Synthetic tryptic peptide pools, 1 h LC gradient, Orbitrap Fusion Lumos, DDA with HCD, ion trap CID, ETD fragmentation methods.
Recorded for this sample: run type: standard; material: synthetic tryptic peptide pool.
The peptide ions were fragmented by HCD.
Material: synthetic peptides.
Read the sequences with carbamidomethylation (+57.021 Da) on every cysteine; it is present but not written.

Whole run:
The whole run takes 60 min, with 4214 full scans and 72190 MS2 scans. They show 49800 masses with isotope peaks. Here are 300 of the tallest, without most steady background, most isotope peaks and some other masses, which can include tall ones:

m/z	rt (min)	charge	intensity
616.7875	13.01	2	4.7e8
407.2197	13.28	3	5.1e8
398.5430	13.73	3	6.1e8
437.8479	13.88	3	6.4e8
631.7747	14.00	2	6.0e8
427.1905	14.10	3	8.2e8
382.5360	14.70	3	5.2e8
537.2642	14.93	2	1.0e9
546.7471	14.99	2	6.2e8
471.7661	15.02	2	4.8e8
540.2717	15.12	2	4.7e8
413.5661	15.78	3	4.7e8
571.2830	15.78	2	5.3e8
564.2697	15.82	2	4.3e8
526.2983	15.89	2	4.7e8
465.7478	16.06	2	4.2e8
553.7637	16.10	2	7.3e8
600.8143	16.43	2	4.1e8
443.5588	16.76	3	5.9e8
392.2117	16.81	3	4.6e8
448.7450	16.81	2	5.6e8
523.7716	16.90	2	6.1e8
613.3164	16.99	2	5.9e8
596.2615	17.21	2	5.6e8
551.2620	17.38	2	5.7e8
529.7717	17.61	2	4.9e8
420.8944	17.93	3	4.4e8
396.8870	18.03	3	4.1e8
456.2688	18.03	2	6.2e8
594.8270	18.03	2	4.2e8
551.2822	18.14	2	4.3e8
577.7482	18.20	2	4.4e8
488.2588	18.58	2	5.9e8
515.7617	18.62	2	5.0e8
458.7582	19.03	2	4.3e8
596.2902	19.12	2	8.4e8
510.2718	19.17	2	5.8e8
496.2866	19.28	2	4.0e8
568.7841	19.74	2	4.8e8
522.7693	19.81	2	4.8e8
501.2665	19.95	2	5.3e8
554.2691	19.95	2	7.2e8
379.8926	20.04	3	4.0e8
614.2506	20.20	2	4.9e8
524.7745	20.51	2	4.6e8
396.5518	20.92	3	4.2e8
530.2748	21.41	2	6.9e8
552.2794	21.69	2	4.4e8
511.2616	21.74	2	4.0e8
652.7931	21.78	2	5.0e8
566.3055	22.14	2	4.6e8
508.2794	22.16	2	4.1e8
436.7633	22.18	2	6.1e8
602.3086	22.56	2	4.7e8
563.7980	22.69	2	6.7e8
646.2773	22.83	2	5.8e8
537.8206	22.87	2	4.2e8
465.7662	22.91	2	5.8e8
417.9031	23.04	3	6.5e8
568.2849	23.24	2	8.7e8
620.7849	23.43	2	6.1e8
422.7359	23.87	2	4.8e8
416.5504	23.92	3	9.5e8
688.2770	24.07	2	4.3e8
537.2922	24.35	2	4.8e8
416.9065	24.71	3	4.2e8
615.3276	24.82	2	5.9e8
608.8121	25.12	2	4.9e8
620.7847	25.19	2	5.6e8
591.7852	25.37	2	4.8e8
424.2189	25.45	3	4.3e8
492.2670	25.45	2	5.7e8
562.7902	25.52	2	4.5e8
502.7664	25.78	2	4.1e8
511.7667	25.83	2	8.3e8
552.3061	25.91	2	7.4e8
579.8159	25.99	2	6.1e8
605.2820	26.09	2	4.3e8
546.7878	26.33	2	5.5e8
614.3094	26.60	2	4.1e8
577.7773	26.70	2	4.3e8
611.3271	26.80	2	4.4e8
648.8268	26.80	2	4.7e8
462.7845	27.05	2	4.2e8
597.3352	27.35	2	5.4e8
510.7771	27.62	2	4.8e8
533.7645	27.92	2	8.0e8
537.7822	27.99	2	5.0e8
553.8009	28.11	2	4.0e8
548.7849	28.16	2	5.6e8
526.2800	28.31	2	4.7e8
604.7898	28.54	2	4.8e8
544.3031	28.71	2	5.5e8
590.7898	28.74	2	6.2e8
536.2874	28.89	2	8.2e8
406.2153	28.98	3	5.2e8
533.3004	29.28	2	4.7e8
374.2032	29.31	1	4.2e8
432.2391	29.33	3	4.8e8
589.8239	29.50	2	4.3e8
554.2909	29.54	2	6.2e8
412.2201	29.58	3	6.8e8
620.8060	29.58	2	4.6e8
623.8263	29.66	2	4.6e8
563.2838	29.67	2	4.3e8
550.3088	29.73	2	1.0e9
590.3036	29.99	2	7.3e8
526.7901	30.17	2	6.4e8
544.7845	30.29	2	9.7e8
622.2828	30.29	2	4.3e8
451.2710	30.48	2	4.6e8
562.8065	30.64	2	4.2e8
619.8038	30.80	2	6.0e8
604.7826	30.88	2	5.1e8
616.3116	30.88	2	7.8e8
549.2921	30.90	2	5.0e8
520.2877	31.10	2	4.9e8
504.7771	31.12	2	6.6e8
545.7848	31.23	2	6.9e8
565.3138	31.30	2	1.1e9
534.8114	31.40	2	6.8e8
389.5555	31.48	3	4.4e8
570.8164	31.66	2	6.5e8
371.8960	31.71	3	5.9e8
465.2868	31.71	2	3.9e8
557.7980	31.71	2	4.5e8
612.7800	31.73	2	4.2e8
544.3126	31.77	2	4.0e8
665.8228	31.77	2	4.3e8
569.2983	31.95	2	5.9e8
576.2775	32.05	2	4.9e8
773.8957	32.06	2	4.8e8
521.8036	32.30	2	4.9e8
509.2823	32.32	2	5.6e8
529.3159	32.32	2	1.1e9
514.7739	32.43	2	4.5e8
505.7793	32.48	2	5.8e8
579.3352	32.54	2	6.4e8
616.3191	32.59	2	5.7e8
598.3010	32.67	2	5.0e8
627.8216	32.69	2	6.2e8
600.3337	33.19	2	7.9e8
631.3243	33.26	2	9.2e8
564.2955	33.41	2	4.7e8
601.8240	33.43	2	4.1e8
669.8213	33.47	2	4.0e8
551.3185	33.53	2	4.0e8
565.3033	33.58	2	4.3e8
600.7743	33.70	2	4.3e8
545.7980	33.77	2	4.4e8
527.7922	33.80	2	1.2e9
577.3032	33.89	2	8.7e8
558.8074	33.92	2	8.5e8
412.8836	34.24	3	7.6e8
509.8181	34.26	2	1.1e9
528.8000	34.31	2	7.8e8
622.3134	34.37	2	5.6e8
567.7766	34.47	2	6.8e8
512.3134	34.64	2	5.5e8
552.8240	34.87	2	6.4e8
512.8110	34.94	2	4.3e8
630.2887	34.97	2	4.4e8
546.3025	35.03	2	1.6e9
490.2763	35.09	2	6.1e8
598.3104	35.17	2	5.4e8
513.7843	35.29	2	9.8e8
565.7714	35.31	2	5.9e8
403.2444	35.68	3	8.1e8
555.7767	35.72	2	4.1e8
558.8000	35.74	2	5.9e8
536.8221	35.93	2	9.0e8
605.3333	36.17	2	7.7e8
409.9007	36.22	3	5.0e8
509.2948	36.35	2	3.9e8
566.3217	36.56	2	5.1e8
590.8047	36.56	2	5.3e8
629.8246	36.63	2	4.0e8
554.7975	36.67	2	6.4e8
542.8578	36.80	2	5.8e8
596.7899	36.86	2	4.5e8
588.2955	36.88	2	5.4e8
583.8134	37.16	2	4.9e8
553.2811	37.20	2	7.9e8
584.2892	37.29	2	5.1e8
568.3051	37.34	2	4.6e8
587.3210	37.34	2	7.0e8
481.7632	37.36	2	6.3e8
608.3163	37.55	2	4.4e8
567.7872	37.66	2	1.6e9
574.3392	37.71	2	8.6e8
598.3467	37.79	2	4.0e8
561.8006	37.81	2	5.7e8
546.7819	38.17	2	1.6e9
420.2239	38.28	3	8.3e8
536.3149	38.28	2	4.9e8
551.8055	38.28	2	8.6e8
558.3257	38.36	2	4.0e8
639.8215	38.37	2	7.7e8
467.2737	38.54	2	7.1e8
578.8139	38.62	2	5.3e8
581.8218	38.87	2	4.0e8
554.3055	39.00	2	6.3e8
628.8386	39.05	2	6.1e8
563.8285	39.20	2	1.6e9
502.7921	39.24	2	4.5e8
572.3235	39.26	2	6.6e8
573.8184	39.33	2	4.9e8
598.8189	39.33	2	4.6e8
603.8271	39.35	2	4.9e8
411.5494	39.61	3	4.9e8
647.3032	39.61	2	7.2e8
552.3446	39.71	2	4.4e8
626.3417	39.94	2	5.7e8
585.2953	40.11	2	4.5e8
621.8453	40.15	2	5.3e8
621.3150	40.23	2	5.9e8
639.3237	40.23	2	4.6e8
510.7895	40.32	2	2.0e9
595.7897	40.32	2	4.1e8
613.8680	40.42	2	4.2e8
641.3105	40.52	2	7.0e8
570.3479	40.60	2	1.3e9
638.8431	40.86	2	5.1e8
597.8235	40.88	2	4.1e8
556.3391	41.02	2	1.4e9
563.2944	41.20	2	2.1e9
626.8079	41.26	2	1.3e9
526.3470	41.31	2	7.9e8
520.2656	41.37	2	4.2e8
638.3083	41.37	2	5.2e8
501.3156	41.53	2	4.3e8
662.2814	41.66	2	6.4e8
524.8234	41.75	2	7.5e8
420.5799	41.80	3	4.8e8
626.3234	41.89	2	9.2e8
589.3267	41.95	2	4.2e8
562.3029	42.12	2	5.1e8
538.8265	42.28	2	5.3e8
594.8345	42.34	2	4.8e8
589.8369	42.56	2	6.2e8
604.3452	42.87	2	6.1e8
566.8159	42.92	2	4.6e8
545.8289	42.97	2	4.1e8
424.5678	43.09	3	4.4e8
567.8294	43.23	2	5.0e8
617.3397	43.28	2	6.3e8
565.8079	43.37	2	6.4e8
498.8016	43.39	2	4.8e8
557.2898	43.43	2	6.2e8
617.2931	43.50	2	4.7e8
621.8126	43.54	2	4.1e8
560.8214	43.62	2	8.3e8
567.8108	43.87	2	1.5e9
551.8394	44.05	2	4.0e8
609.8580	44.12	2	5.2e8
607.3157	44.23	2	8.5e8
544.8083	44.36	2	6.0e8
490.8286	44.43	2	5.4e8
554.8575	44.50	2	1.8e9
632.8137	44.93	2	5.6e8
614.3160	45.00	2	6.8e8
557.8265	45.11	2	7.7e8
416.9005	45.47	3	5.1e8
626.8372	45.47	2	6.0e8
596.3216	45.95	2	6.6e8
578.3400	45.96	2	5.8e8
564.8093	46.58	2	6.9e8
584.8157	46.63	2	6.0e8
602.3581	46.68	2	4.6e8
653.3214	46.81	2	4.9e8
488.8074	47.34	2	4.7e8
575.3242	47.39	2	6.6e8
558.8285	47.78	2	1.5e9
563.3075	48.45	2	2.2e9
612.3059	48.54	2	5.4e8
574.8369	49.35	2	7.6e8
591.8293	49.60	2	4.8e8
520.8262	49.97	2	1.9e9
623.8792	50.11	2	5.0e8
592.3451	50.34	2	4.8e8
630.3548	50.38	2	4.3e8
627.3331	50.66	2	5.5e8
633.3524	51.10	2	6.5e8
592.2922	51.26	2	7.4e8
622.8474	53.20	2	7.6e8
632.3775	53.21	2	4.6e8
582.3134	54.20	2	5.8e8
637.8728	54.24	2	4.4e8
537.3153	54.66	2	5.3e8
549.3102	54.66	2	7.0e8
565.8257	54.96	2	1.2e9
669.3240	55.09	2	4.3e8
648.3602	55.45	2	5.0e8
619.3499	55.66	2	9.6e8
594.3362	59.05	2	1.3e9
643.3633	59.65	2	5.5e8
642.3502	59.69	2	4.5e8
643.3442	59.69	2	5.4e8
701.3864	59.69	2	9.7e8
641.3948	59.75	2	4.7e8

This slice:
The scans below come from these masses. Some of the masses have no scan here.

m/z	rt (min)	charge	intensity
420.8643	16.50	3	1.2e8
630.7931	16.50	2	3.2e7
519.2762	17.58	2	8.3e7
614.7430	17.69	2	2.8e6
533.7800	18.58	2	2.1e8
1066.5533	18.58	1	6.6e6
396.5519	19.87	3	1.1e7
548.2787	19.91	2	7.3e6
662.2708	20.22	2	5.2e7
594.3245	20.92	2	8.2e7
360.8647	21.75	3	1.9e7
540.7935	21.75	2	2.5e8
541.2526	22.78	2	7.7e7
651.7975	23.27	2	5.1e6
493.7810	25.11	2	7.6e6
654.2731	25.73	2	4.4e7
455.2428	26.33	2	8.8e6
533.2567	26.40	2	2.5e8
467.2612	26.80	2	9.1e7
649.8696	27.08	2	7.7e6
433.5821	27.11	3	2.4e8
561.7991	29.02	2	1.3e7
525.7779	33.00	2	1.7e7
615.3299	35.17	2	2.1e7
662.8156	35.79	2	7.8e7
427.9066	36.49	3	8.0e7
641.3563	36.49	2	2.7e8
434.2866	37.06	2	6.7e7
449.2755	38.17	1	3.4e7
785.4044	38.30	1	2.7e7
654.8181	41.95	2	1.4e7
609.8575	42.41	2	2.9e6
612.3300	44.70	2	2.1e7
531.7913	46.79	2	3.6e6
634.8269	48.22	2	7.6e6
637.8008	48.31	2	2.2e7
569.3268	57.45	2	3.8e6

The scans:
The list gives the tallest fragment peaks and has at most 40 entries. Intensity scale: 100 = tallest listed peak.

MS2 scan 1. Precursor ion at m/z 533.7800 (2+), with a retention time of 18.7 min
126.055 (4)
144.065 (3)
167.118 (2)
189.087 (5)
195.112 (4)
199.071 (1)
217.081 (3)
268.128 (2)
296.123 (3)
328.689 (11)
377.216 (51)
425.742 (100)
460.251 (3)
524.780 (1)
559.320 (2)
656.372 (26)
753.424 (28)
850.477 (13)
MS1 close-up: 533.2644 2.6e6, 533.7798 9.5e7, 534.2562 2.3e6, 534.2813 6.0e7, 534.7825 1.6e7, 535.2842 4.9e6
Likeliest peptide: DTPPPVTSPR
How sure: 99%
Labelled peaks: int(PP-CO) 167.12, a2 189.09, int(PP) 195.11, b2-H2O 199.07, b2 217.08, b3-H2O 296.12, y6^2+ 328.69, y7^2+ 377.22, y8^2+ 425.74, y4 460.25, y5 559.32, y6 656.37, y7 753.42, y8 850.48

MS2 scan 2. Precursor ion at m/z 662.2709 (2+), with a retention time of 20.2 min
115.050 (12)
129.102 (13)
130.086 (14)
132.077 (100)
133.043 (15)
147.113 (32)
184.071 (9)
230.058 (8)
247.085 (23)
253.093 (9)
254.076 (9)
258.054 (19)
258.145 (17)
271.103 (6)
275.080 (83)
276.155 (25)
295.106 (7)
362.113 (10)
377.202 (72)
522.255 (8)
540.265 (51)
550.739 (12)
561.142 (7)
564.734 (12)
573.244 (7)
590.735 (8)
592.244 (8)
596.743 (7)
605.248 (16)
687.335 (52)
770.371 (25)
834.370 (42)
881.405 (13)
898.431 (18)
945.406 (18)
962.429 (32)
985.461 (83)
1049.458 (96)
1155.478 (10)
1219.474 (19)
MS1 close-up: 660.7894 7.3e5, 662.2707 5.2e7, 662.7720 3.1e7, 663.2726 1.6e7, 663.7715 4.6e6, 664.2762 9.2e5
Likeliest peptide: NCSQM[Oxidation]FYTEK
How sure: 99%
Labelled peaks: y1-H2O 129.10, y1-NH3 130.09, immonium C(cam) 133.04, y1 147.11, a2 247.09, b2-NH3 258.05, y2-H2O 258.15, b2 275.08, y2 276.16, int(M[Oxidation]F) 295.11, b3 362.11, y3 377.20, y4-H2O 522.26, y4 540.27, y9-CH4SO^2+ 573.24, y9^2+ 605.25, y5 687.34, y6-CH4SO 770.37, y6 834.37, y7-CH4SO 898.43, y7-NH3 945.41, y7 962.43, y8-CH4SO 985.46, y8 1049.46

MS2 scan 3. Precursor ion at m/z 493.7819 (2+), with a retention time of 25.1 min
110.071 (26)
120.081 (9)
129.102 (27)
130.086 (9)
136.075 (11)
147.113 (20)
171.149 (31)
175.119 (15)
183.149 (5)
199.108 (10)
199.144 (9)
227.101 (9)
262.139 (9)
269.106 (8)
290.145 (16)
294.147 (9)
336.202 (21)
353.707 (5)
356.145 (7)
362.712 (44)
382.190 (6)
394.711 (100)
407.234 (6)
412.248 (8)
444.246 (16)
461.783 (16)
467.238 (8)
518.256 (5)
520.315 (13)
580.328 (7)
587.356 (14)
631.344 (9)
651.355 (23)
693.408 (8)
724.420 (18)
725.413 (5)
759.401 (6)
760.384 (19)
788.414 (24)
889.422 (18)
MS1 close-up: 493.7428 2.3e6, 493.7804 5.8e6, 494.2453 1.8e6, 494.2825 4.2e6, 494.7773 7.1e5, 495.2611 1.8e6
Likeliest peptide: VVHMLLM[Oxidation]K
How sure: 99%
Labelled peaks: immonium H 110.07, y1-H2O 129.10, y1-NH3 130.09, y1 147.11, a2 171.15, b2 199.14, int(HM) 269.11, y2 294.15, b3 336.20, y6-CH4SO^2+ 362.71, int(HML) 382.19, y6^2+ 394.71, y3 407.23, y7-CH4SO^2+ 412.25, y7^2+ 444.25, precursor-CH4SO^2+ 461.78, b4 467.24, y4 520.32, b5 580.33, y5-CH4SO 587.36, y5 651.36, b6 693.41, y6-CH4SO 724.42, y6-CH4SO 13C 725.41, y6 788.41

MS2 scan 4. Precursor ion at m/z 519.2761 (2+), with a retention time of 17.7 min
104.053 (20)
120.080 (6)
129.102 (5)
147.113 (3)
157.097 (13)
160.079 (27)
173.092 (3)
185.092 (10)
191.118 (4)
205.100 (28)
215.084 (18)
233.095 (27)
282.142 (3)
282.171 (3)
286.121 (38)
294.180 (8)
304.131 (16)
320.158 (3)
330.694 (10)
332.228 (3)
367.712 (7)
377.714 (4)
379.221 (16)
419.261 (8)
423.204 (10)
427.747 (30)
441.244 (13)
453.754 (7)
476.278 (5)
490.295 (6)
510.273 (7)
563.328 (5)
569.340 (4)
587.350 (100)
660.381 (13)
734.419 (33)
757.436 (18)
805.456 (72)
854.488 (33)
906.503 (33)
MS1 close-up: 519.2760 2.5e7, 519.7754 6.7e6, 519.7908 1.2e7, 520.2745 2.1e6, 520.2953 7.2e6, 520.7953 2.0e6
Likeliest peptide: MTAFPASGKK
How sure: 99%
Labelled peaks: immonium M 104.05, immonium F 120.08, y1-H2O 129.10, y1 147.11, int(TA) 173.09, a2 205.10, b2-H2O 215.08, b2 233.10, b3-H2O 286.12, y6^2+ 294.18, b3 304.13, int(TAF) 320.16, y3 332.23, y7^2+ 367.71, y4 419.26, int(PASGK) 441.24, y9^2+ 453.75, y5 490.30, precursor-H2O^2+ 510.27, y6-H2O 569.34, y6 587.35, y7 734.42, y8 805.46, y9 906.50
Probable co-eluting peptide: SPPPPPPPPR, 2+, precursor 519.79. Ions: b2 185.09, b3 282.14, y5 563.33, y6 660.38, y7 757.44, y8 854.49

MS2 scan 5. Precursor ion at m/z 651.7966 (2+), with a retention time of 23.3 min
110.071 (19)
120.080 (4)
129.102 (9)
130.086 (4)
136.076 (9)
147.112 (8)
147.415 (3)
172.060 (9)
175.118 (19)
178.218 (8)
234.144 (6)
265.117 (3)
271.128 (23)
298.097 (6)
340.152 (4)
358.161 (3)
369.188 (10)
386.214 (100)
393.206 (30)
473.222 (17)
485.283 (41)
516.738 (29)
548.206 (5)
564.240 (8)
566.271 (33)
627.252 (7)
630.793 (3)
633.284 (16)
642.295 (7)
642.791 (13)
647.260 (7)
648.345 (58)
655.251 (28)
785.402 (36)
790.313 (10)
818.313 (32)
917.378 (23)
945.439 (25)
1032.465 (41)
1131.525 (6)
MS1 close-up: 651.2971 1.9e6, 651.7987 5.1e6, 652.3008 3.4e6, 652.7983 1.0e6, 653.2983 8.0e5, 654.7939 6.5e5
Likeliest peptide: [Acetyl]-EVSCHYVPNR
How sure: 90%
Labelled peaks: immonium H 110.07, immonium Y 136.08, b1 172.06, y1 175.12, b2 271.13, int(CH) 298.10, b3-H2O 340.15, b3 358.16, y3-NH3 369.19, y3 386.21, y6^2+ 393.21, y7^2+ 473.22, y4 485.28, y8^2+ 516.74, y9^2+ 566.27, a5 627.25, precursor-H2O^2+ 642.79, y5 648.35, b5 655.25, y6 785.40, a6 790.31, b6 818.31, b7 917.38, y7 945.44, y8 1032.47, y9 1131.53

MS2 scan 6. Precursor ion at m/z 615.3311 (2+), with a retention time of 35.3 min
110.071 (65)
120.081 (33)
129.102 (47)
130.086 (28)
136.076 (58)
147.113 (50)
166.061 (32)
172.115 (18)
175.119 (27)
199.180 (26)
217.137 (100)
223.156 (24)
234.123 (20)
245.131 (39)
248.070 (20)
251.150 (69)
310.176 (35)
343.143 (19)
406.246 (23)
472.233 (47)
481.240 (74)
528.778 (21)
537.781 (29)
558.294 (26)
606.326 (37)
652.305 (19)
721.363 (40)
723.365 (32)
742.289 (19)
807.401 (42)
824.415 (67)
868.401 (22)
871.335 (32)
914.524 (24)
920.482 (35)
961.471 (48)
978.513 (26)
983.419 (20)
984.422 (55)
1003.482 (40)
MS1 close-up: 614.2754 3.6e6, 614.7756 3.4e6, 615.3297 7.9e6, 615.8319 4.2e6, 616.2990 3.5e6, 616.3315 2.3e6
Likeliest peptide: [Acetyl]-ILHTGENLYK
How sure: 40%
Competing matches: [Acetyl]-IIHTGENLYK (40%)
The I/L forms fit the peaks equally well.
Labelled peaks (top candidate): immonium H 110.07, y1-H2O 129.10, y1-NH3 130.09, immonium Y 136.08, y1 147.11, int(LH-CO) 223.16, int(LH) 251.15, y2 310.18, b3 406.25, y8-H2O^2+ 472.23, y8^2+ 481.24, y9-H2O^2+ 528.78, y9^2+ 537.78, precursor-H2O^2+ 606.33, y6 723.37, b7 807.40, y7 824.42, b8 920.48, y8 961.47

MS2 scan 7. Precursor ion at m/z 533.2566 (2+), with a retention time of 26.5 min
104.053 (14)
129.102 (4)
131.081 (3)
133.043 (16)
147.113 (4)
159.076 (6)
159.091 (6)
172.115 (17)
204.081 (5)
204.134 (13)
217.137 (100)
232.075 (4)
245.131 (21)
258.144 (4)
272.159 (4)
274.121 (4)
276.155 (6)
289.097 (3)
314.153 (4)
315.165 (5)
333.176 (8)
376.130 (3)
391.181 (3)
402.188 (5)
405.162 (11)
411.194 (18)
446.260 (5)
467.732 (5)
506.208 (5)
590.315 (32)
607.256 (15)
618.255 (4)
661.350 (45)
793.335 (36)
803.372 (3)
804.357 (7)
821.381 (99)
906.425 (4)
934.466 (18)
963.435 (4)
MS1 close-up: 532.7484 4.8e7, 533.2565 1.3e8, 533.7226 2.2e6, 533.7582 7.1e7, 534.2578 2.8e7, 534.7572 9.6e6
Likeliest peptide: MLCAGSLEGK
How sure: 99%
Labelled peaks: immonium M 104.05, y1-H2O 129.10, immonium C(cam) 133.04, y1 147.11, int(CA-CO) 204.08, y2 204.13, a2 217.14, int(CA) 232.08, b2 245.13, y5-H2O^2+ 258.14, int(LC) 274.12, int(CAG) 289.10, y3-H2O 315.17, y3 333.18, int(CAGS) 376.13, y8-H2O^2+ 402.19, b3 405.16, y8^2+ 411.19, y4 446.26, y9^2+ 467.73, y6 590.32, y7 661.35, y8-H2O 803.37, y8-NH3 804.36, y8 821.38, y9 934.47

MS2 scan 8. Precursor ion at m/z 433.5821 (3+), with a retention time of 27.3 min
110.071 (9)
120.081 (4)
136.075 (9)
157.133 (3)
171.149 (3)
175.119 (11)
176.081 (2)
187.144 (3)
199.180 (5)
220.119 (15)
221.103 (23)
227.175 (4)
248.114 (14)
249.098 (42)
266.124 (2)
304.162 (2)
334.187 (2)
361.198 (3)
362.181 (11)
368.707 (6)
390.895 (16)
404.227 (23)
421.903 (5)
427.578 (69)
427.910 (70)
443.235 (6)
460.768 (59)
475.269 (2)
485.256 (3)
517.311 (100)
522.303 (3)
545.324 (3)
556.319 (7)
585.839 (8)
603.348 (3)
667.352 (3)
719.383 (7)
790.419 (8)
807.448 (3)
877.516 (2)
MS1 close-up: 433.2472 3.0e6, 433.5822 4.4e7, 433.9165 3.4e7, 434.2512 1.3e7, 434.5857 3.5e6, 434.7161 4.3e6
Likeliest peptide: QHLLAYLRER
How sure: 99%
Labelled peaks: immonium H 110.07, immonium Y 136.08, y1 175.12, int(LL-CO) 199.18, int(LL) 227.18, b2-H2O 248.11, b2-NH3 249.10, b2 266.12, y2 304.16, b3-H2O 361.20, b3-NH3 362.18, y5^2+ 368.71, y9^3+ 390.90, y6^2+ 404.23, precursor-H2O^3+ 427.58, precursor-NH3^3+ 427.91, y3-NH3 443.24, y7^2+ 460.77, b4-NH3 475.27, y8^2+ 517.31, b5-H2O 545.32, y4-NH3 556.32, y9^2+ 585.84, y5-NH3 719.38, y6-NH3 790.42, y6 807.45

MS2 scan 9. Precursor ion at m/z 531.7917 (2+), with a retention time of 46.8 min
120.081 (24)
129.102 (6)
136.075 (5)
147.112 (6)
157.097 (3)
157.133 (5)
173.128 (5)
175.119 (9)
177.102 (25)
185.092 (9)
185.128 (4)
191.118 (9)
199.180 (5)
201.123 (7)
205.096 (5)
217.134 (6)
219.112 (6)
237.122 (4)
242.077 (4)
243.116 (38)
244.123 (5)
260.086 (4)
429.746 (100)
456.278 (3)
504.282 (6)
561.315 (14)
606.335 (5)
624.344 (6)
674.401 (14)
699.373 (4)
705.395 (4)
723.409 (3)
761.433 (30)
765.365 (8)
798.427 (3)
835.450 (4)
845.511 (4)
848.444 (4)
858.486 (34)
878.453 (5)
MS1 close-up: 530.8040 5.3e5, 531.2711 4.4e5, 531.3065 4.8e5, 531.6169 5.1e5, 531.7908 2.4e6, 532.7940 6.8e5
Likeliest peptide: unidentified

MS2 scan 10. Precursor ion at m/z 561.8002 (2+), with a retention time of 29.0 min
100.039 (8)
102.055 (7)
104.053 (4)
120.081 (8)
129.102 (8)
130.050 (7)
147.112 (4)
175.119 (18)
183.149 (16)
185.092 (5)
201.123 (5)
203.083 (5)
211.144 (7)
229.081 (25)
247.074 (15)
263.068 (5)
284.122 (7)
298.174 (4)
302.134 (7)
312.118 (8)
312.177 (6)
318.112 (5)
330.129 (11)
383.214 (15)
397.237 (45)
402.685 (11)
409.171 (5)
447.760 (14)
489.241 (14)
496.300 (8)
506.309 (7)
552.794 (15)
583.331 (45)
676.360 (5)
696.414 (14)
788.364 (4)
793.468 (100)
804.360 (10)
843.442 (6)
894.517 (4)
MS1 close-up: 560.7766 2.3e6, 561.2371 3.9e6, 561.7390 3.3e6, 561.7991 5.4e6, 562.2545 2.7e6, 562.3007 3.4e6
Likeliest peptide: [Acetyl]-GETPISIAHR
How sure: 85%
Labelled peaks: b1 100.04, immonium E 102.06, y1 175.12, int(PI-CO) 183.15, int(IS) 201.12, int(PI) 211.14, b2 229.08, int(PIS) 298.17, a3 302.13, b3-H2O 312.12, y2 312.18, b3 330.13, y3 383.21, y7^2+ 397.24, b4-H2O 409.17, y8^2+ 447.76, y4 496.30, precursor-H2O^2+ 552.79, y5 583.33, y6 696.41, y7 793.47, y8 894.52

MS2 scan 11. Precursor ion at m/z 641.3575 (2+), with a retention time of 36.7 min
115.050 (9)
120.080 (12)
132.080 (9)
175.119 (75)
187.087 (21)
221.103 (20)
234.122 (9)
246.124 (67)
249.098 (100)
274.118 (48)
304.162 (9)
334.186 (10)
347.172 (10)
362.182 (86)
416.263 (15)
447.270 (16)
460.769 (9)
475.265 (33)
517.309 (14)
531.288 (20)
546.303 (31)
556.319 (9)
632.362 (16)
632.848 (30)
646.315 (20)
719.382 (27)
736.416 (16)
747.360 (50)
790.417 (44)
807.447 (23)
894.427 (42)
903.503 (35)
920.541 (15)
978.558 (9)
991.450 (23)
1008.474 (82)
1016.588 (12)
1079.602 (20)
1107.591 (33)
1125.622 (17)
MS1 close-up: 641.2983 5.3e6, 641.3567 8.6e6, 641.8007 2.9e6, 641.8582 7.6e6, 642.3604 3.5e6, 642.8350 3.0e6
Relative to scan 8, this peptide measures about 17.02 Da lighter. Recurring here: scan 8's y1, y2, y6, y7^2+ and y8^2+. Shifted by that mass: scan 8's b2 to 249.10.
Likeliest peptide: [Gln->pyro-Glu]-QHLLAYLRER
How sure: 99%
Labelled peaks: y1 175.12, a2 221.10, b2 249.10, y2 304.16, a3 334.19, b3 362.18, a4 447.27, y7^2+ 460.77, b4 475.27, y8^2+ 517.31, b5 546.30, y4-NH3 556.32, precursor-NH3^2+ 632.85, y5-NH3 719.38, y5 736.42, y6-NH3 790.42, y6 807.45, y7-NH3 903.50, y7 920.54, b8 978.56, y8-NH3 1016.59, a9 1079.60, b9 1107.59
Probable co-eluting peptide: SWNFTDDQIR, 2+, precursor 641.29. Ions: b2 274.12, y3 416.26, y4 531.29, y5 646.32, y6 747.36, y7 894.43, y8 1008.47

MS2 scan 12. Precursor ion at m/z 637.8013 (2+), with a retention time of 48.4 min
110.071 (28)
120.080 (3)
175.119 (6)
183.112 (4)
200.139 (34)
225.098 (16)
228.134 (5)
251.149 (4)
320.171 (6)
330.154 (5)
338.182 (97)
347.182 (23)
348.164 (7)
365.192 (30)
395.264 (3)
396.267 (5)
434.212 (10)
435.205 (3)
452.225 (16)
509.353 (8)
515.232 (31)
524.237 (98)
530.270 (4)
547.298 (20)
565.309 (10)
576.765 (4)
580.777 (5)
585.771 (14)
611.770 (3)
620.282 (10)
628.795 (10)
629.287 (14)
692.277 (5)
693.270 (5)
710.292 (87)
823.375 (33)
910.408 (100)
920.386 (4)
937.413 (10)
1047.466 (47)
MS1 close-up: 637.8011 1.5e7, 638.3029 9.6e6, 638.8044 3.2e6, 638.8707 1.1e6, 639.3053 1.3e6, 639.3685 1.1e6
Likeliest peptide: NIHSLPCDYR
How sure: 99%
Labelled peaks: immonium H 110.07, y1 175.12, a2 200.14, int(HS) 225.10, b2 228.13, int(IH) 251.15, y2-H2O 320.17, y2 338.18, b3-H2O 347.18, b3-NH3 348.16, b3 365.19, b4-H2O 434.21, y3-H2O 435.21, b4 452.23, y8-H2O^2+ 515.23, y8^2+ 524.24, b5-H2O 547.30, b5 565.31, y9^2+ 580.78, precursor-H2O^2+ 628.80, precursor-NH3^2+ 629.29, y5-H2O 692.28, y5-NH3 693.27, y5 710.29, y6 823.38, y7 910.41, b8-NH3 920.39, b8 937.41, y8 1047.47

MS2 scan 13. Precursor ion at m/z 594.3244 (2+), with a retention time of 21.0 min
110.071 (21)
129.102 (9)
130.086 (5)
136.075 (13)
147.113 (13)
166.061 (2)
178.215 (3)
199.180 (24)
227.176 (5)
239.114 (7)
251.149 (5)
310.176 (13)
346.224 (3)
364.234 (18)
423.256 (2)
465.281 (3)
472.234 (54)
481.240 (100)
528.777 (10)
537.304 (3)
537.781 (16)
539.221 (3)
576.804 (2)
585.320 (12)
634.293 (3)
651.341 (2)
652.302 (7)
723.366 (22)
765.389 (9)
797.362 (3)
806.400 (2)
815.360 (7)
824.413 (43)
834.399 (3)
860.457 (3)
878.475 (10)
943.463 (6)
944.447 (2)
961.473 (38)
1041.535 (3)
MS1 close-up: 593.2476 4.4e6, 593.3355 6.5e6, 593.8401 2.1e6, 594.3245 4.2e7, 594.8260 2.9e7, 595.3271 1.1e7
Likeliest peptide: ILHTGENLYK
How sure: 50%
Competing matches: IIHTGENLYK (50%)
The I/L forms fit the peaks equally well.
Labelled peaks (top candidate): immonium H 110.07, y1-H2O 129.10, y1-NH3 130.09, immonium Y 136.08, y1 147.11, a2 199.18, b2 227.18, int(HT) 239.11, int(LH) 251.15, y2 310.18, b3-H2O 346.22, b3 364.23, y3 423.26, b4 465.28, y8-H2O^2+ 472.23, y8^2+ 481.24, y9-H2O^2+ 528.78, y4 537.30, y9^2+ 537.78, precursor-H2O^2+ 585.32, b6 651.34, y6 723.37, b7 765.39, y7-H2O 806.40, y7 824.41, b8-H2O 860.46, b8 878.48, y8-H2O 943.46, y8-NH3 944.45, y8 961.47, b9 1041.54

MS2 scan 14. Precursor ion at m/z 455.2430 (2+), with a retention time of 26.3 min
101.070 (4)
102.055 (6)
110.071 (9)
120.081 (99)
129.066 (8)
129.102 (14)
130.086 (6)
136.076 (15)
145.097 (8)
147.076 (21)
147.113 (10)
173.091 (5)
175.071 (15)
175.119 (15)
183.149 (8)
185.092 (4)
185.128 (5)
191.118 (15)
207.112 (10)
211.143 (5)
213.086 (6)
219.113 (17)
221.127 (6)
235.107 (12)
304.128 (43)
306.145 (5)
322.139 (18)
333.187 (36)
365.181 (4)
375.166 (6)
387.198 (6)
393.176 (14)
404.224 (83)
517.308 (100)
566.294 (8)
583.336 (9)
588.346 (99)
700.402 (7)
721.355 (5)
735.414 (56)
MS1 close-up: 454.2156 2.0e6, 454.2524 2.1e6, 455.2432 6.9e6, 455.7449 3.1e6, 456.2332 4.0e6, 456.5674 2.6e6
Likeliest peptide: SSFALAGTR
How sure: 99%
Labelled peaks: int(AG-CO) 101.07, immonium F 120.08, int(AG) 129.07, a2 147.08, b2 175.07, y1 175.12, int(AL) 185.13, int(FA-CO) 191.12, int(SF-CO) 207.11, int(FA) 219.11, int(SF) 235.11, b3-H2O 304.13, int(SFA) 306.15, b3 322.14, y3 333.19, a4 365.18, b4-H2O 375.17, y4-NH3 387.20, b4 393.18, y4 404.22, y5 517.31, y6 588.35, y7 735.41

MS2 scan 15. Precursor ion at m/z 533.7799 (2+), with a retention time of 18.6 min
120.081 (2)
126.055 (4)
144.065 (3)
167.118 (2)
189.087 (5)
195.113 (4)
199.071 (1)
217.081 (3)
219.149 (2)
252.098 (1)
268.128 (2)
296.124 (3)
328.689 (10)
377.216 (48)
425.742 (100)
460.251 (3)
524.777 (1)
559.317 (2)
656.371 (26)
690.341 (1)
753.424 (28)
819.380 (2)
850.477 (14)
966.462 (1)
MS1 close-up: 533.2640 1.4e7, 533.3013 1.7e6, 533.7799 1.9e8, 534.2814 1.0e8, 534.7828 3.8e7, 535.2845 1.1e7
Same precursor as scan 1 and at about the same time. The peaks in common include scan 1's y4, y5, y6, y6^2+, y7, y7^2+, y8 and y8^2+.
Likeliest peptide: DTPPPVTSPR
How sure: 99%
Labelled peaks: int(PP-CO) 167.12, a2 189.09, int(PP) 195.11, b2-H2O 199.07, b2 217.08, b3-H2O 296.12, y6^2+ 328.69, y7^2+ 377.22, y8^2+ 425.74, y4 460.25, precursor-H2O^2+ 524.78, y5 559.32, y6 656.37, b7-H2O 690.34, y7 753.42, y8 850.48

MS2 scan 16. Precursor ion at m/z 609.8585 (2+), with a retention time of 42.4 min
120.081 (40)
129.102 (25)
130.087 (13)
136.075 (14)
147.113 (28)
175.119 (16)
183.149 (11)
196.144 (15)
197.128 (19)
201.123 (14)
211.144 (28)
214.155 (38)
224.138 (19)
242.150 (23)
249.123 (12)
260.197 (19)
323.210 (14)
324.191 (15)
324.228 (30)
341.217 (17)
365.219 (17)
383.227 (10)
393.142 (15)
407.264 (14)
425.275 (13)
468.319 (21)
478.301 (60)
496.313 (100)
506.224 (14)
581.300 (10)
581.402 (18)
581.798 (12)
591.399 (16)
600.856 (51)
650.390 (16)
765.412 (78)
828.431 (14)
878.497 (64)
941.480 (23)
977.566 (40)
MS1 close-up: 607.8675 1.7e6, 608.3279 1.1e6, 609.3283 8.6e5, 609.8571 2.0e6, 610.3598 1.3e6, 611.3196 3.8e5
Likeliest peptide: QLVLDNYILK
How sure: 99%
Labelled peaks: y1-H2O 129.10, y1-NH3 130.09, immonium Y 136.08, y1 147.11, a2 214.16, b2-H2O 224.14, b2 242.15, y2 260.20, b3-H2O 323.21, b3-NH3 324.19, b3 341.22, int(DNY) 393.14, int(LDNY) 506.22, precursor-H2O^2+ 600.86, y5 650.39, y6 765.41, b7-H2O 828.43, y7 878.50, y8 977.57

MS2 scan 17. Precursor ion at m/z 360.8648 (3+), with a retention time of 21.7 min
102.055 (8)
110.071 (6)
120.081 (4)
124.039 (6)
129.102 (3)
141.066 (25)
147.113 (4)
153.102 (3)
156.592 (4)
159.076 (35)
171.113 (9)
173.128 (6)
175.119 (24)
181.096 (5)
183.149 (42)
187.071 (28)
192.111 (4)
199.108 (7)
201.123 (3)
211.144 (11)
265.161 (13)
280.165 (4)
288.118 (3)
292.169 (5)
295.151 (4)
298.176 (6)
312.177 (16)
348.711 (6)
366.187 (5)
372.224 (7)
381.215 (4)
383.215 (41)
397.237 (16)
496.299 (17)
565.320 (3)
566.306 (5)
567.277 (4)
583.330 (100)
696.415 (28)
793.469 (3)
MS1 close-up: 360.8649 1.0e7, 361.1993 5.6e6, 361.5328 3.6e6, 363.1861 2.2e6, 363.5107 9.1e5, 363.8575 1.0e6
Relative to scan 10, the neutral mass is about 42.01 Da lighter. Shared peaks include that scan's y1, y2, y3, y4, y5, y6, y7 and y7^2+. Shifted by that mass: scan 10's b2 to 187.07, b3 to 288.12.
Likeliest peptide: GETPISIAHR
How sure: 99%
Labelled peaks: immonium E 102.06, immonium H 110.07, y2^2+ 156.59, a2 159.08, int(TP-CO) 171.11, int(IS-CO) 173.13, y1 175.12, int(TP-H2O) 181.10, int(PI-CO) 183.15, b2 187.07, y3^2+ 192.11, int(TP) 199.11, int(IS) 201.12, int(PI) 211.14, y7^3+ 265.16, int(PIS-H2O) 280.17, b3 288.12, y5^2+ 292.17, y2-NH3 295.15, int(PIS) 298.18, y2 312.18, y6^2+ 348.71, y3-NH3 366.19, y3 383.22, y7^2+ 397.24, y4 496.30, y5-H2O 565.32, y5-NH3 566.31, b6-H2O 567.28, y5 583.33, y6 696.42, y7 793.47

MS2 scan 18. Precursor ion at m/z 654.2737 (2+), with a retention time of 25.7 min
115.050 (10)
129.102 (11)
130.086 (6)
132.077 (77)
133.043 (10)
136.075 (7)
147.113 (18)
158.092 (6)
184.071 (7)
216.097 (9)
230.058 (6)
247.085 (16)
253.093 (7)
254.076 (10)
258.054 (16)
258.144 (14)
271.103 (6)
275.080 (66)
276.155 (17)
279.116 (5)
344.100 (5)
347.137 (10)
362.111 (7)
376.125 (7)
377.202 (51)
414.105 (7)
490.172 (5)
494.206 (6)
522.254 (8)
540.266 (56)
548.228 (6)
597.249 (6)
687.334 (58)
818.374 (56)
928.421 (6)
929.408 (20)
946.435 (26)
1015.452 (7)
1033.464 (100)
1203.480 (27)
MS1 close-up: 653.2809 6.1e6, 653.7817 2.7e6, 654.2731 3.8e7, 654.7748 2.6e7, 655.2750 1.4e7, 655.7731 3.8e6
Compared with scan 2, the neutral mass is about 15.99 Da lighter. Shared peaks include that scan's b2, b3, y1, y2, y3, y4 and y5. Moved by the same mass, divided by the ion's charge: that scan's y6 to 818.37, y7 to 946.44, y8 to 1033.46, y9^2+ to 597.25.
Likeliest peptide: NCSQMFYTEK
How sure: 99%
Labelled peaks: y1-H2O 129.10, y1-NH3 130.09, immonium C(cam) 133.04, immonium Y 136.08, y1 147.11, int(SQ) 216.10, a2 247.09, b2-NH3 258.05, y2-H2O 258.14, b2 275.08, y2 276.16, int(MF) 279.12, b3-H2O 344.10, int(SQM) 347.14, b3 362.11, int(CSQ) 376.13, y3 377.20, b4 490.17, int(SQMF) 494.21, y4-H2O 522.25, y4 540.27, y9^2+ 597.25, y5 687.33, y6 818.37, y7-H2O 928.42, y7-NH3 929.41, y7 946.44, y8-H2O 1015.45, y8 1033.46

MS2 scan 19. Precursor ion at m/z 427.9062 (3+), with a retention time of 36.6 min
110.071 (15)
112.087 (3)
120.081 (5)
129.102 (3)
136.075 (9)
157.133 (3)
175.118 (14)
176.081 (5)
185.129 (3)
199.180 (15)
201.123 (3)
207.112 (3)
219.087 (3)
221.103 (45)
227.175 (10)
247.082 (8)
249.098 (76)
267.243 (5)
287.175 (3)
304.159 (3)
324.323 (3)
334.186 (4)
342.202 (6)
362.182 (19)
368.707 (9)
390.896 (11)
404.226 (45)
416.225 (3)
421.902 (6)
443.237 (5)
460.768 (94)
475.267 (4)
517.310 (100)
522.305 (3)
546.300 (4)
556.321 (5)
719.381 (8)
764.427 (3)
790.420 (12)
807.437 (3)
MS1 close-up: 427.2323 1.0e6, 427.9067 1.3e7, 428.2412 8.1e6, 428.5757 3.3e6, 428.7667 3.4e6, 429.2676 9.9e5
The same neutral mass as scan 11, at another charge and at about the same time. Shared peaks include scan 11's b2, b3, b4, b5, y1, y2, y7^2+ and y8^2+.
Likeliest peptide: [Gln->pyro-Glu]-QHLLAYLRER
How sure: 99%
Labelled peaks: immonium H 110.07, immonium R-NH3 112.09, immonium Y 136.08, int(LA-CO) 157.13, y1 175.12, int(LA) 185.13, int(LL-CO) 199.18, a2 221.10, int(LL) 227.18, b2 249.10, y4^2+ 287.18, y2 304.16, a3 334.19, b3 362.18, y5^2+ 368.71, y9^3+ 390.90, y6^2+ 404.23, precursor-H2O^3+ 421.90, y3-NH3 443.24, y7^2+ 460.77, b4 475.27, y8^2+ 517.31, b5 546.30, y4-NH3 556.32, y5-NH3 719.38, y6-NH3 790.42

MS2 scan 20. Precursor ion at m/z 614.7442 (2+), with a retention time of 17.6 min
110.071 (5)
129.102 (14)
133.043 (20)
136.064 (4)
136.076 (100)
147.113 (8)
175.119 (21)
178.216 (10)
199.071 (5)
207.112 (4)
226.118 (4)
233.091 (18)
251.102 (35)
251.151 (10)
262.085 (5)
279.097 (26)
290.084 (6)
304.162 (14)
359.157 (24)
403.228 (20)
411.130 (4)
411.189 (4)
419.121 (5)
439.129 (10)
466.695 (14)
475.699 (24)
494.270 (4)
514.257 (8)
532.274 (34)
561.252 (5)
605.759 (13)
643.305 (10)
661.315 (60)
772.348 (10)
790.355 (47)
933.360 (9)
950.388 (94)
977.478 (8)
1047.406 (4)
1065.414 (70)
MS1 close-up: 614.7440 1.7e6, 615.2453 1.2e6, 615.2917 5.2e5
Likeliest peptide: YDCEEEVER
How sure: 99%
Labelled peaks: immonium C(cam) 133.04, immonium Y 136.08, y1 175.12, a2 251.10, int(CE-CO) 262.09, b2 279.10, int(CE) 290.08, y2 304.16, y3 403.23, a3 411.13, int(CEE) 419.12, b3 439.13, y7-H2O^2+ 466.70, y7^2+ 475.70, y4-H2O 514.26, y4 532.27, y5-H2O 643.31, y5 661.32, y6-H2O 772.35, y6 790.36, y7-NH3 933.36, y7 950.39, y8-H2O 1047.41, y8 1065.41

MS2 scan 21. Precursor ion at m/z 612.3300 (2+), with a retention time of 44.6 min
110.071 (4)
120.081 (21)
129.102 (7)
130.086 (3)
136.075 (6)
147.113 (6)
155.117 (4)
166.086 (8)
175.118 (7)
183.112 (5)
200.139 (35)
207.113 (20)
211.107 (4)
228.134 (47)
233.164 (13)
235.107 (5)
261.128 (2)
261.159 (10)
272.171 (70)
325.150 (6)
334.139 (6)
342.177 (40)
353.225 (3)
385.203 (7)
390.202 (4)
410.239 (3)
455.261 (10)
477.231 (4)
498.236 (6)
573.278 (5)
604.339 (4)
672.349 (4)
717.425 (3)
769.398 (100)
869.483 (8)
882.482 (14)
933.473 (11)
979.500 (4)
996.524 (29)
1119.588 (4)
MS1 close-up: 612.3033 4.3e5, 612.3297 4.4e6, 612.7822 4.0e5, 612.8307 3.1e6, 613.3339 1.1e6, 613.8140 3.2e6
Likeliest peptide: NLNLPVWDPR
How sure: 99%
Labelled peaks: y1 175.12, a2 200.14, b2-NH3 211.11, b2 228.13, y2 272.17, b3-NH3 325.15, b3 342.18, y6^2+ 385.20, b4 455.26, int(PVWD) 498.24, y4 573.28, y5 672.35, y6 769.40, y7 882.48, y8-NH3 979.50, y8 996.52

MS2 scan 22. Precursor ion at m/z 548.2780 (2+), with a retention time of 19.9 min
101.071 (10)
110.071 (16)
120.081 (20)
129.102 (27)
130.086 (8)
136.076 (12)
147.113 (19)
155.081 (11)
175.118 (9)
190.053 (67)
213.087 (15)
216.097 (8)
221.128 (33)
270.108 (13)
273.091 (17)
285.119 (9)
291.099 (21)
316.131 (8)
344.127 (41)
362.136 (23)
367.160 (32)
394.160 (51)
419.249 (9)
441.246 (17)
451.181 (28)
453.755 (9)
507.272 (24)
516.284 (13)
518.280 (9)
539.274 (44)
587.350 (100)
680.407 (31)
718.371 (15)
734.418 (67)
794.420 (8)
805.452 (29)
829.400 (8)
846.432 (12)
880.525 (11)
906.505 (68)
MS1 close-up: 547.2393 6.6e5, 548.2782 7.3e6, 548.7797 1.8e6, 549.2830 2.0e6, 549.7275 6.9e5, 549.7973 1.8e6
Against scan 4, the neutral mass is about 58.00 Da heavier. Shared peaks include that scan's y1, y6, y7, y8, y9 and y9^2+. Moved by the same mass: that scan's b2 to 291.10, b3 to 362.14.
Likeliest peptide: [Acetyl]-M[Oxidation]TAFPASGKK
How sure: 99%
Labelled peaks: immonium F 120.08, y1-H2O 129.10, y1-NH3 130.09, y1 147.11, b1 190.05, int(ASG) 216.10, b2-H2O 273.09, b2 291.10, b3-H2O 344.13, b3 362.14, int(PASGK) 441.25, y9^2+ 453.76, precursor-CH4SO^2+ 516.28, precursor-H2O^2+ 539.27, y6 587.35, y7 734.42, y8 805.45, y9 906.51

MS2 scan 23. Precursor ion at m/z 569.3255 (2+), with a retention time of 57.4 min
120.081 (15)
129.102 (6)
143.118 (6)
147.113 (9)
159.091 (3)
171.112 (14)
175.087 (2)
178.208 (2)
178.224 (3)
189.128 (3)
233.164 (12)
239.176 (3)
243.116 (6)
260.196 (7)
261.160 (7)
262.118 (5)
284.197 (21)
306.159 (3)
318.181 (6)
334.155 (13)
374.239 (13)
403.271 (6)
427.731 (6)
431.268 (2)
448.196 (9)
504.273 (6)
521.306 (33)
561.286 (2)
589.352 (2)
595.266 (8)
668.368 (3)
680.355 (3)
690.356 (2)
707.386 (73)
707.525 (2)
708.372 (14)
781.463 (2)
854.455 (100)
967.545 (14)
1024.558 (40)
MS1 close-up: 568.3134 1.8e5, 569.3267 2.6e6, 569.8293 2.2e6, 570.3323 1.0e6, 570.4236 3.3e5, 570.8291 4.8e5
Likeliest peptide: LGIFWFNIK
How sure: 99%
Labelled peaks: immonium F 120.08, y1-H2O 129.10, a2 143.12, y1 147.11, immonium W 159.09, b2 171.11, y2 260.20, y4^2+ 261.16, int(FN) 262.12, b3 284.20, int(FW-CO) 306.16, int(GIF) 318.18, int(FW) 334.16, y3 374.24, a4 403.27, y6^2+ 427.73, b4 431.27, int(WFN) 448.20, y4 521.31, int(WFNI) 561.29, int(FWFN) 595.27, y5-NH3 690.36, y5 707.39, y6 854.46, y7 967.55, y8 1024.56

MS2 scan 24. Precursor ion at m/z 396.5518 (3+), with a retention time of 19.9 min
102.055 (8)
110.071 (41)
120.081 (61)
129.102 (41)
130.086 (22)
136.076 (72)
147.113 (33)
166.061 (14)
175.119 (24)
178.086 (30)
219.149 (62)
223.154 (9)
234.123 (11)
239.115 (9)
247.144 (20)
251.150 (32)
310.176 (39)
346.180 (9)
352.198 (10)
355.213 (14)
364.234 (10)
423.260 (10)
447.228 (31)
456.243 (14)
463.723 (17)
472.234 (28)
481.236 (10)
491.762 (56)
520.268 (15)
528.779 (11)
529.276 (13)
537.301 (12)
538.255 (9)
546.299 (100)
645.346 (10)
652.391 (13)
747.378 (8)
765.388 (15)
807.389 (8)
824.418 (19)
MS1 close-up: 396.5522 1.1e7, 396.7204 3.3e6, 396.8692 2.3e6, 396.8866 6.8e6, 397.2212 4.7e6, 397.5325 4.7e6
Likeliest peptide: ILHTGENLYK
How sure: 50%
Competing matches: IIHTGENLYK (50%)
The I/L forms fit the peaks equally well.
Labelled peaks (top candidate): immonium E 102.06, immonium H 110.07, y1-H2O 129.10, y1-NH3 130.09, immonium Y 136.08, y1 147.11, y2 310.18, int(LHT) 352.20, b3 364.23, y3 423.26, y8-H2O^2+ 472.23, y8^2+ 481.24, y9-H2O^2+ 528.78, y9-H2O^2+ 13C 529.28, y4 537.30, b7-H2O 747.38, b7 765.39, y7-NH3 807.39, y7 824.42

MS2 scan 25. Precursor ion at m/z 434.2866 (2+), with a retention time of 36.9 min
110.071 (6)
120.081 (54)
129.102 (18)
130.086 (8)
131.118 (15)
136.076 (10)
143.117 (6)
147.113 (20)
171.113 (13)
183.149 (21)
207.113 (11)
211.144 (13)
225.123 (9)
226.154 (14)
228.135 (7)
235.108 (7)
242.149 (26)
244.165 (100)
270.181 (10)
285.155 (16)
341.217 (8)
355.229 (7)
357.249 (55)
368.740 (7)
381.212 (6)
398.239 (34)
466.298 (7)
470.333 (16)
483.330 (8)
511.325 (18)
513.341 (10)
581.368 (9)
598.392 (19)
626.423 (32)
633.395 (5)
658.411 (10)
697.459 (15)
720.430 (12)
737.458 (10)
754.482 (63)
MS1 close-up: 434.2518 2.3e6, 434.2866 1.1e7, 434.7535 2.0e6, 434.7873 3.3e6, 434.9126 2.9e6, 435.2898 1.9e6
Likeliest peptide: LGVQLLPK
How sure: 99%
Labelled peaks: y1-H2O 129.10, y1-NH3 130.09, a2 143.12, y1 147.11, b2 171.11, int(LP-CO) 183.15, int(LP) 211.14, y2-H2O 226.15, int(VQ) 228.14, int(QL) 242.15, y2 244.17, b3 270.18, int(GVQ) 285.16, int(VQL) 341.22, int(QLL) 355.23, y3 357.25, b4-NH3 381.21, b4 398.24, y4 470.33, a5 483.33, b5 511.33, y5-NH3 581.37, y5 598.39, y6 697.46, y7-NH3 737.46, y7 754.48

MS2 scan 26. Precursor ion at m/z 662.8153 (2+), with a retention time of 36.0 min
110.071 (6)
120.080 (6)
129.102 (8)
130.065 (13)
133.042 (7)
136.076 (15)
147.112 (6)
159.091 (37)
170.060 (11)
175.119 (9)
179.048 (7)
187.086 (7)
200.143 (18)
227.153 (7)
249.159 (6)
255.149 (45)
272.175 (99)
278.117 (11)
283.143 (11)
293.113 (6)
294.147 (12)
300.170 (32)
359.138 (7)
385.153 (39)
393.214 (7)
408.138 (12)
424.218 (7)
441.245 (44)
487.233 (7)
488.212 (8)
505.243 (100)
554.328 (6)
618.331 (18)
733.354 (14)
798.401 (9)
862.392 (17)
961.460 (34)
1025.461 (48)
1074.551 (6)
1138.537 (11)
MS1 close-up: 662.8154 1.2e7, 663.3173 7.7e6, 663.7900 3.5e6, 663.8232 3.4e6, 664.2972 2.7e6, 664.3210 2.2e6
Likeliest peptide: WLYEDIPNM[Oxidation]K
How sure: 99%
Labelled peaks: y1-H2O 129.10, immonium Y 136.08, y1 147.11, immonium W 159.09, a2 272.18, int(YE) 293.11, y2 294.15, b2 300.17, int(PNM[Oxidation]) 359.14, int(YED) 408.14, y4-CH4SO 441.25, y4-H2O 487.23, y4-NH3 488.21, y4 505.24, y5-CH4SO 554.33, y5 618.33, y6 733.35, y7-CH4SO 798.40, y7 862.39, y8-CH4SO 961.46, y8 1025.46, y9-CH4SO 1074.55, y9 1138.54

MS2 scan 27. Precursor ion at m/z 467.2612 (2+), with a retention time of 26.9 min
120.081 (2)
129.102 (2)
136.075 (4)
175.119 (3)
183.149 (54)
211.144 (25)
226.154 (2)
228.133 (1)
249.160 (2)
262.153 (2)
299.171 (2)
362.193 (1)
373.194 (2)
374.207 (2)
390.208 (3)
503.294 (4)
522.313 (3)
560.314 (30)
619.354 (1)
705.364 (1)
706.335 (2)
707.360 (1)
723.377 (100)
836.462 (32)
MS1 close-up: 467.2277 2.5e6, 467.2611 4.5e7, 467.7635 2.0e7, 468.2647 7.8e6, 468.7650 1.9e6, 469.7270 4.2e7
Likeliest peptide: PLYGLQSR
How sure: 99%
Labelled peaks: immonium Y 136.08, y1 175.12, a2 183.15, b2 211.14, y2 262.15, int(GLQ) 299.17, y6^2+ 362.19, b3 374.21, y3 390.21, y4 503.29, y5 560.31, y6-H2O 705.36, y6 723.38, y7 836.46

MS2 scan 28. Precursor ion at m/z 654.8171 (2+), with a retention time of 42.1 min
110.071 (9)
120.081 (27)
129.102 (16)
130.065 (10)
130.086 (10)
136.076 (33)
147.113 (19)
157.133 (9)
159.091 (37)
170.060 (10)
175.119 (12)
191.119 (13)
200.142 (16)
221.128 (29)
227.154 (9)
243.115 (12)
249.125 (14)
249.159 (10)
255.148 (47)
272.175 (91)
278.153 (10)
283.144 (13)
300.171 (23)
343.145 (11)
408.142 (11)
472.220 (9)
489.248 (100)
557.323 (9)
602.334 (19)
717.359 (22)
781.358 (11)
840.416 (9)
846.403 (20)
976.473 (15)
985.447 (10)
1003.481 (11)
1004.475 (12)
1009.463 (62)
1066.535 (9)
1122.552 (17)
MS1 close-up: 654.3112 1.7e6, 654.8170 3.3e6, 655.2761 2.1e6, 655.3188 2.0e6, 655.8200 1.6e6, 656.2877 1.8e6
Against scan 26, this peptide measures about 16.00 Da lighter. Recurring here: that scan's b2 and y1. Shifted by that mass: that scan's y2 to 278.15, y4 to 489.25, y5 to 602.33, y6 to 717.36, y7 to 846.40.
Likeliest peptide: WLYEDIPNMK
How sure: 99%
Labelled peaks: y1-H2O 129.10, y1-NH3 130.09, immonium Y 136.08, y1 147.11, immonium W 159.09, a2 272.18, y2 278.15, b2 300.17, int(PNM) 343.15, int(YED) 408.14, y4-NH3 472.22, y4 489.25, y5 602.33, y6 717.36, y7 846.40, y8 1009.46, y9 1122.55

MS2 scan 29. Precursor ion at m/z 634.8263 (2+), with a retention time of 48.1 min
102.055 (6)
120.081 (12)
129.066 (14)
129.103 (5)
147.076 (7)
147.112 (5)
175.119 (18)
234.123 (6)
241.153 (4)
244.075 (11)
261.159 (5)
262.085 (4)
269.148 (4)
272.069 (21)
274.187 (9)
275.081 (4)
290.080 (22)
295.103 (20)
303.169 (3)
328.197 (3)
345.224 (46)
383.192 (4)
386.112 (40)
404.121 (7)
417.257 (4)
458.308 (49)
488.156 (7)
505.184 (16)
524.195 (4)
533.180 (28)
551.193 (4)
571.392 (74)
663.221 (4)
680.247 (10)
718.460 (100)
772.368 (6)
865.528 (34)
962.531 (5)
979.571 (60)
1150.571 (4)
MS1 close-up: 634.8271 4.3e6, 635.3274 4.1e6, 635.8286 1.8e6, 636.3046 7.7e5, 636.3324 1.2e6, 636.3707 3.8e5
Likeliest peptide: ECNFFLIAVR
How sure: 99%
Labelled peaks: a1 102.06, immonium F 120.08, y1 175.12, int(FL) 261.16, a2 262.09, b2-H2O 272.07, y2 274.19, int(CN) 275.08, b2 290.08, y3-NH3 328.20, y3 345.22, b3-H2O 386.11, b3 404.12, y4 458.31, b4-H2O 533.18, b4 551.19, y5 571.39, b5-H2O 680.25, y6 718.46, y7 865.53, y8 979.57

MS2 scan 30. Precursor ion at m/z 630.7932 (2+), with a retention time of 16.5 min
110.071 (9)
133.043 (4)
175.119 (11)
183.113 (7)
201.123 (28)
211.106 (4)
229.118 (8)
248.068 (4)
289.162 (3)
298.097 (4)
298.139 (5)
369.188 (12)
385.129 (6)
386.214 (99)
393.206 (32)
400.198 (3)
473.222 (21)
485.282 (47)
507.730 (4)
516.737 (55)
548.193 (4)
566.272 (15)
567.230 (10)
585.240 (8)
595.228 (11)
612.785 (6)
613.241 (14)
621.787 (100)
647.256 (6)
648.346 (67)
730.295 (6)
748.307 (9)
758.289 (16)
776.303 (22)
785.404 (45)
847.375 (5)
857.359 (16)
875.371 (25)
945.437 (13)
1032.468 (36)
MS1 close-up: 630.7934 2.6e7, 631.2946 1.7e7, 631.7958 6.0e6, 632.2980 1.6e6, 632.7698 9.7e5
Relative to scan 5, the neutral mass is about 42.01 Da lighter. The peaks in common include scan 5's y5, y6, y6^2+, y7, y7^2+, y8, y8^2+ and y9^2+. Shifted by that mass: that scan's b2 to 229.12, b5 to 613.24, b6 to 776.30, b7 to 875.37.
Likeliest peptide: EVSCHYVPNR
How sure: 99%
Labelled peaks: immonium H 110.07, immonium C(cam) 133.04, y1 175.12, a2 201.12, b2-H2O 211.11, b2 229.12, int(SC) 248.07, y2 289.16, int(CH) 298.10, b3-H2O 298.14, y3-NH3 369.19, int(SCH) 385.13, y3 386.21, y6^2+ 393.21, int(HYV) 400.20, y7^2+ 473.22, y4 485.28, y8-H2O^2+ 507.73, y8^2+ 516.74, int(SCHY) 548.19, y9^2+ 566.27, a5 585.24, b5-H2O 595.23, b5 613.24, precursor-H2O^2+ 621.79, y5 648.35, a6 748.31, b6-H2O 758.29, b6 776.30, y6 785.40, a7 847.38, b7-H2O 857.36, b7 875.37, y7 945.44, y8 1032.47

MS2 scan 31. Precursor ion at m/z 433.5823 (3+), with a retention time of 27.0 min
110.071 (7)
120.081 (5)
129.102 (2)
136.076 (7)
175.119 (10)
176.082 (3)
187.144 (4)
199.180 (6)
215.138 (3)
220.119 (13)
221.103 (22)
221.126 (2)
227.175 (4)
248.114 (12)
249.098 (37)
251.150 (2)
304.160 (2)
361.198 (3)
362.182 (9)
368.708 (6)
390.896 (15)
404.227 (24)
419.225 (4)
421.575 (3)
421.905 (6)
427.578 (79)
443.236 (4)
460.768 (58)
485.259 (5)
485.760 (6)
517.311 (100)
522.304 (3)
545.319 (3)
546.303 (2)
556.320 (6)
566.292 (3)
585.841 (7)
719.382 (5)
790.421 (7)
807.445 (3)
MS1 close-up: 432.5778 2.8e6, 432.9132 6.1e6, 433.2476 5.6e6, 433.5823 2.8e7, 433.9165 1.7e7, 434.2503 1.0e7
Same precursor as scan 8 and at about the same time. Recurring here: scan 8's y2, y5^2+, y6, y6^2+, y7^2+, y8^2+, y9^2+ and y9^3+.
Likeliest peptide: QHLLAYLRER
How sure: 99%
Labelled peaks: immonium H 110.07, immonium Y 136.08, y1 175.12, int(LL-CO) 199.18, int(LL) 227.18, b2-H2O 248.11, b2-NH3 249.10, int(HL) 251.15, y2 304.16, b3-H2O 361.20, b3-NH3 362.18, y5^2+ 368.71, y9^3+ 390.90, y6^2+ 404.23, precursor-H2O^3+ 427.58, y3-NH3 443.24, y7^2+ 460.77, y8^2+ 517.31, b5-H2O 545.32, b5-NH3 546.30, y4-NH3 556.32, y9^2+ 585.84, y5-NH3 719.38, y6-NH3 790.42, y6 807.45

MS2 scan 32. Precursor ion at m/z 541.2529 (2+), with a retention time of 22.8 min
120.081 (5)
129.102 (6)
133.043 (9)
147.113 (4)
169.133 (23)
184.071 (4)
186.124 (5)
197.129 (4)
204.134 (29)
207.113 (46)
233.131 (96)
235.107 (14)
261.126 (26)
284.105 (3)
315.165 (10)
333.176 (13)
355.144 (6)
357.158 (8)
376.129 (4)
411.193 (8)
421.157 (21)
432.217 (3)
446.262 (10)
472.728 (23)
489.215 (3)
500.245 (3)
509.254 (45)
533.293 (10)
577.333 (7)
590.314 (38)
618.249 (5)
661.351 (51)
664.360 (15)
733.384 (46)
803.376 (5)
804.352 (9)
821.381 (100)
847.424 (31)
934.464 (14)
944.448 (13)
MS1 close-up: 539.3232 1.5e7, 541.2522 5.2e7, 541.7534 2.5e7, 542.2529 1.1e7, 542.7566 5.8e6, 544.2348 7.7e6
Relative to scan 7, this peptide measures about 15.99 Da heavier. Shared peaks include that scan's y2, y3, y4, y6, y7, y8, y8^2+ and y9. Moved by the same mass: that scan's b2 to 261.13, b3 to 421.16.
Likeliest peptide: M[Oxidation]LCAGSLEGK
How sure: 99%
Labelled peaks: y1-H2O 129.10, immonium C(cam) 133.04, y1 147.11, y2-H2O 186.12, b2-CH4SO 197.13, y2 204.13, a2 233.13, b2 261.13, y3-H2O 315.17, y3 333.18, b3-CH4SO 357.16, int(CAGS) 376.13, y8^2+ 411.19, b3 421.16, y4 446.26, precursor-CH4SO^2+ 509.25, y5 533.29, y6 590.31, y7 661.35, y8-H2O 803.38, y8-NH3 804.35, y8 821.38, y9 934.46

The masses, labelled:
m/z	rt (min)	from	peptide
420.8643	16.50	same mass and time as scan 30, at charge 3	EVSCHYVPNR
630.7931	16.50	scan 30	EVSCHYVPNR
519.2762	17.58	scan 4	MTAFPASGKK
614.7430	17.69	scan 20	YDCEEEVER
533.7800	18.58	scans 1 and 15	DTPPPVTSPR
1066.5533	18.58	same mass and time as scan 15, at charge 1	DTPPPVTSPR
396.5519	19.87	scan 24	ILHTGENLYK (I or L uncertain)
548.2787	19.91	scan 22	[Acetyl]-M[Oxidation]TAFPASGKK
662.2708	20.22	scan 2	NCSQM[Oxidation]FYTEK
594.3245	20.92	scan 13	ILHTGENLYK (I or L uncertain)
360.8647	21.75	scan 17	GETPISIAHR
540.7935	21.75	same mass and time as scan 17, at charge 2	GETPISIAHR
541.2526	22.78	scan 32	M[Oxidation]LCAGSLEGK
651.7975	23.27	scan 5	[Acetyl]-EVSCHYVPNR
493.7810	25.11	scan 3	VVHMLLM[Oxidation]K
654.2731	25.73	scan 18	NCSQMFYTEK
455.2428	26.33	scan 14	SSFALAGTR
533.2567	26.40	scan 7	MLCAGSLEGK
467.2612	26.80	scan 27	PLYGLQSR
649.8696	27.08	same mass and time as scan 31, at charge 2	QHLLAYLRER
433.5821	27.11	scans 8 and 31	QHLLAYLRER
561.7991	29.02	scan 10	[Acetyl]-GETPISIAHR
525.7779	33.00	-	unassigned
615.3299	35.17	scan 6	[Acetyl]-ILHTGENLYK (I or L uncertain)
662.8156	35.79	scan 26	WLYEDIPNM[Oxidation]K
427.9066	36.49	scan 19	[Gln->pyro-Glu]-QHLLAYLRER
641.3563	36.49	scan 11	[Gln->pyro-Glu]-QHLLAYLRER
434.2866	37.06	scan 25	LGVQLLPK
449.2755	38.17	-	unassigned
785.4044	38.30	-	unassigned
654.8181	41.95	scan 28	WLYEDIPNMK
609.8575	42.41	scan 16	QLVLDNYILK
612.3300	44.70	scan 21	NLNLPVWDPR
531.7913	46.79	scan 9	unassigned
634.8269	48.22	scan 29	ECNFFLIAVR
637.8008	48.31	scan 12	NIHSLPCDYR
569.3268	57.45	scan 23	LGIFWFNIK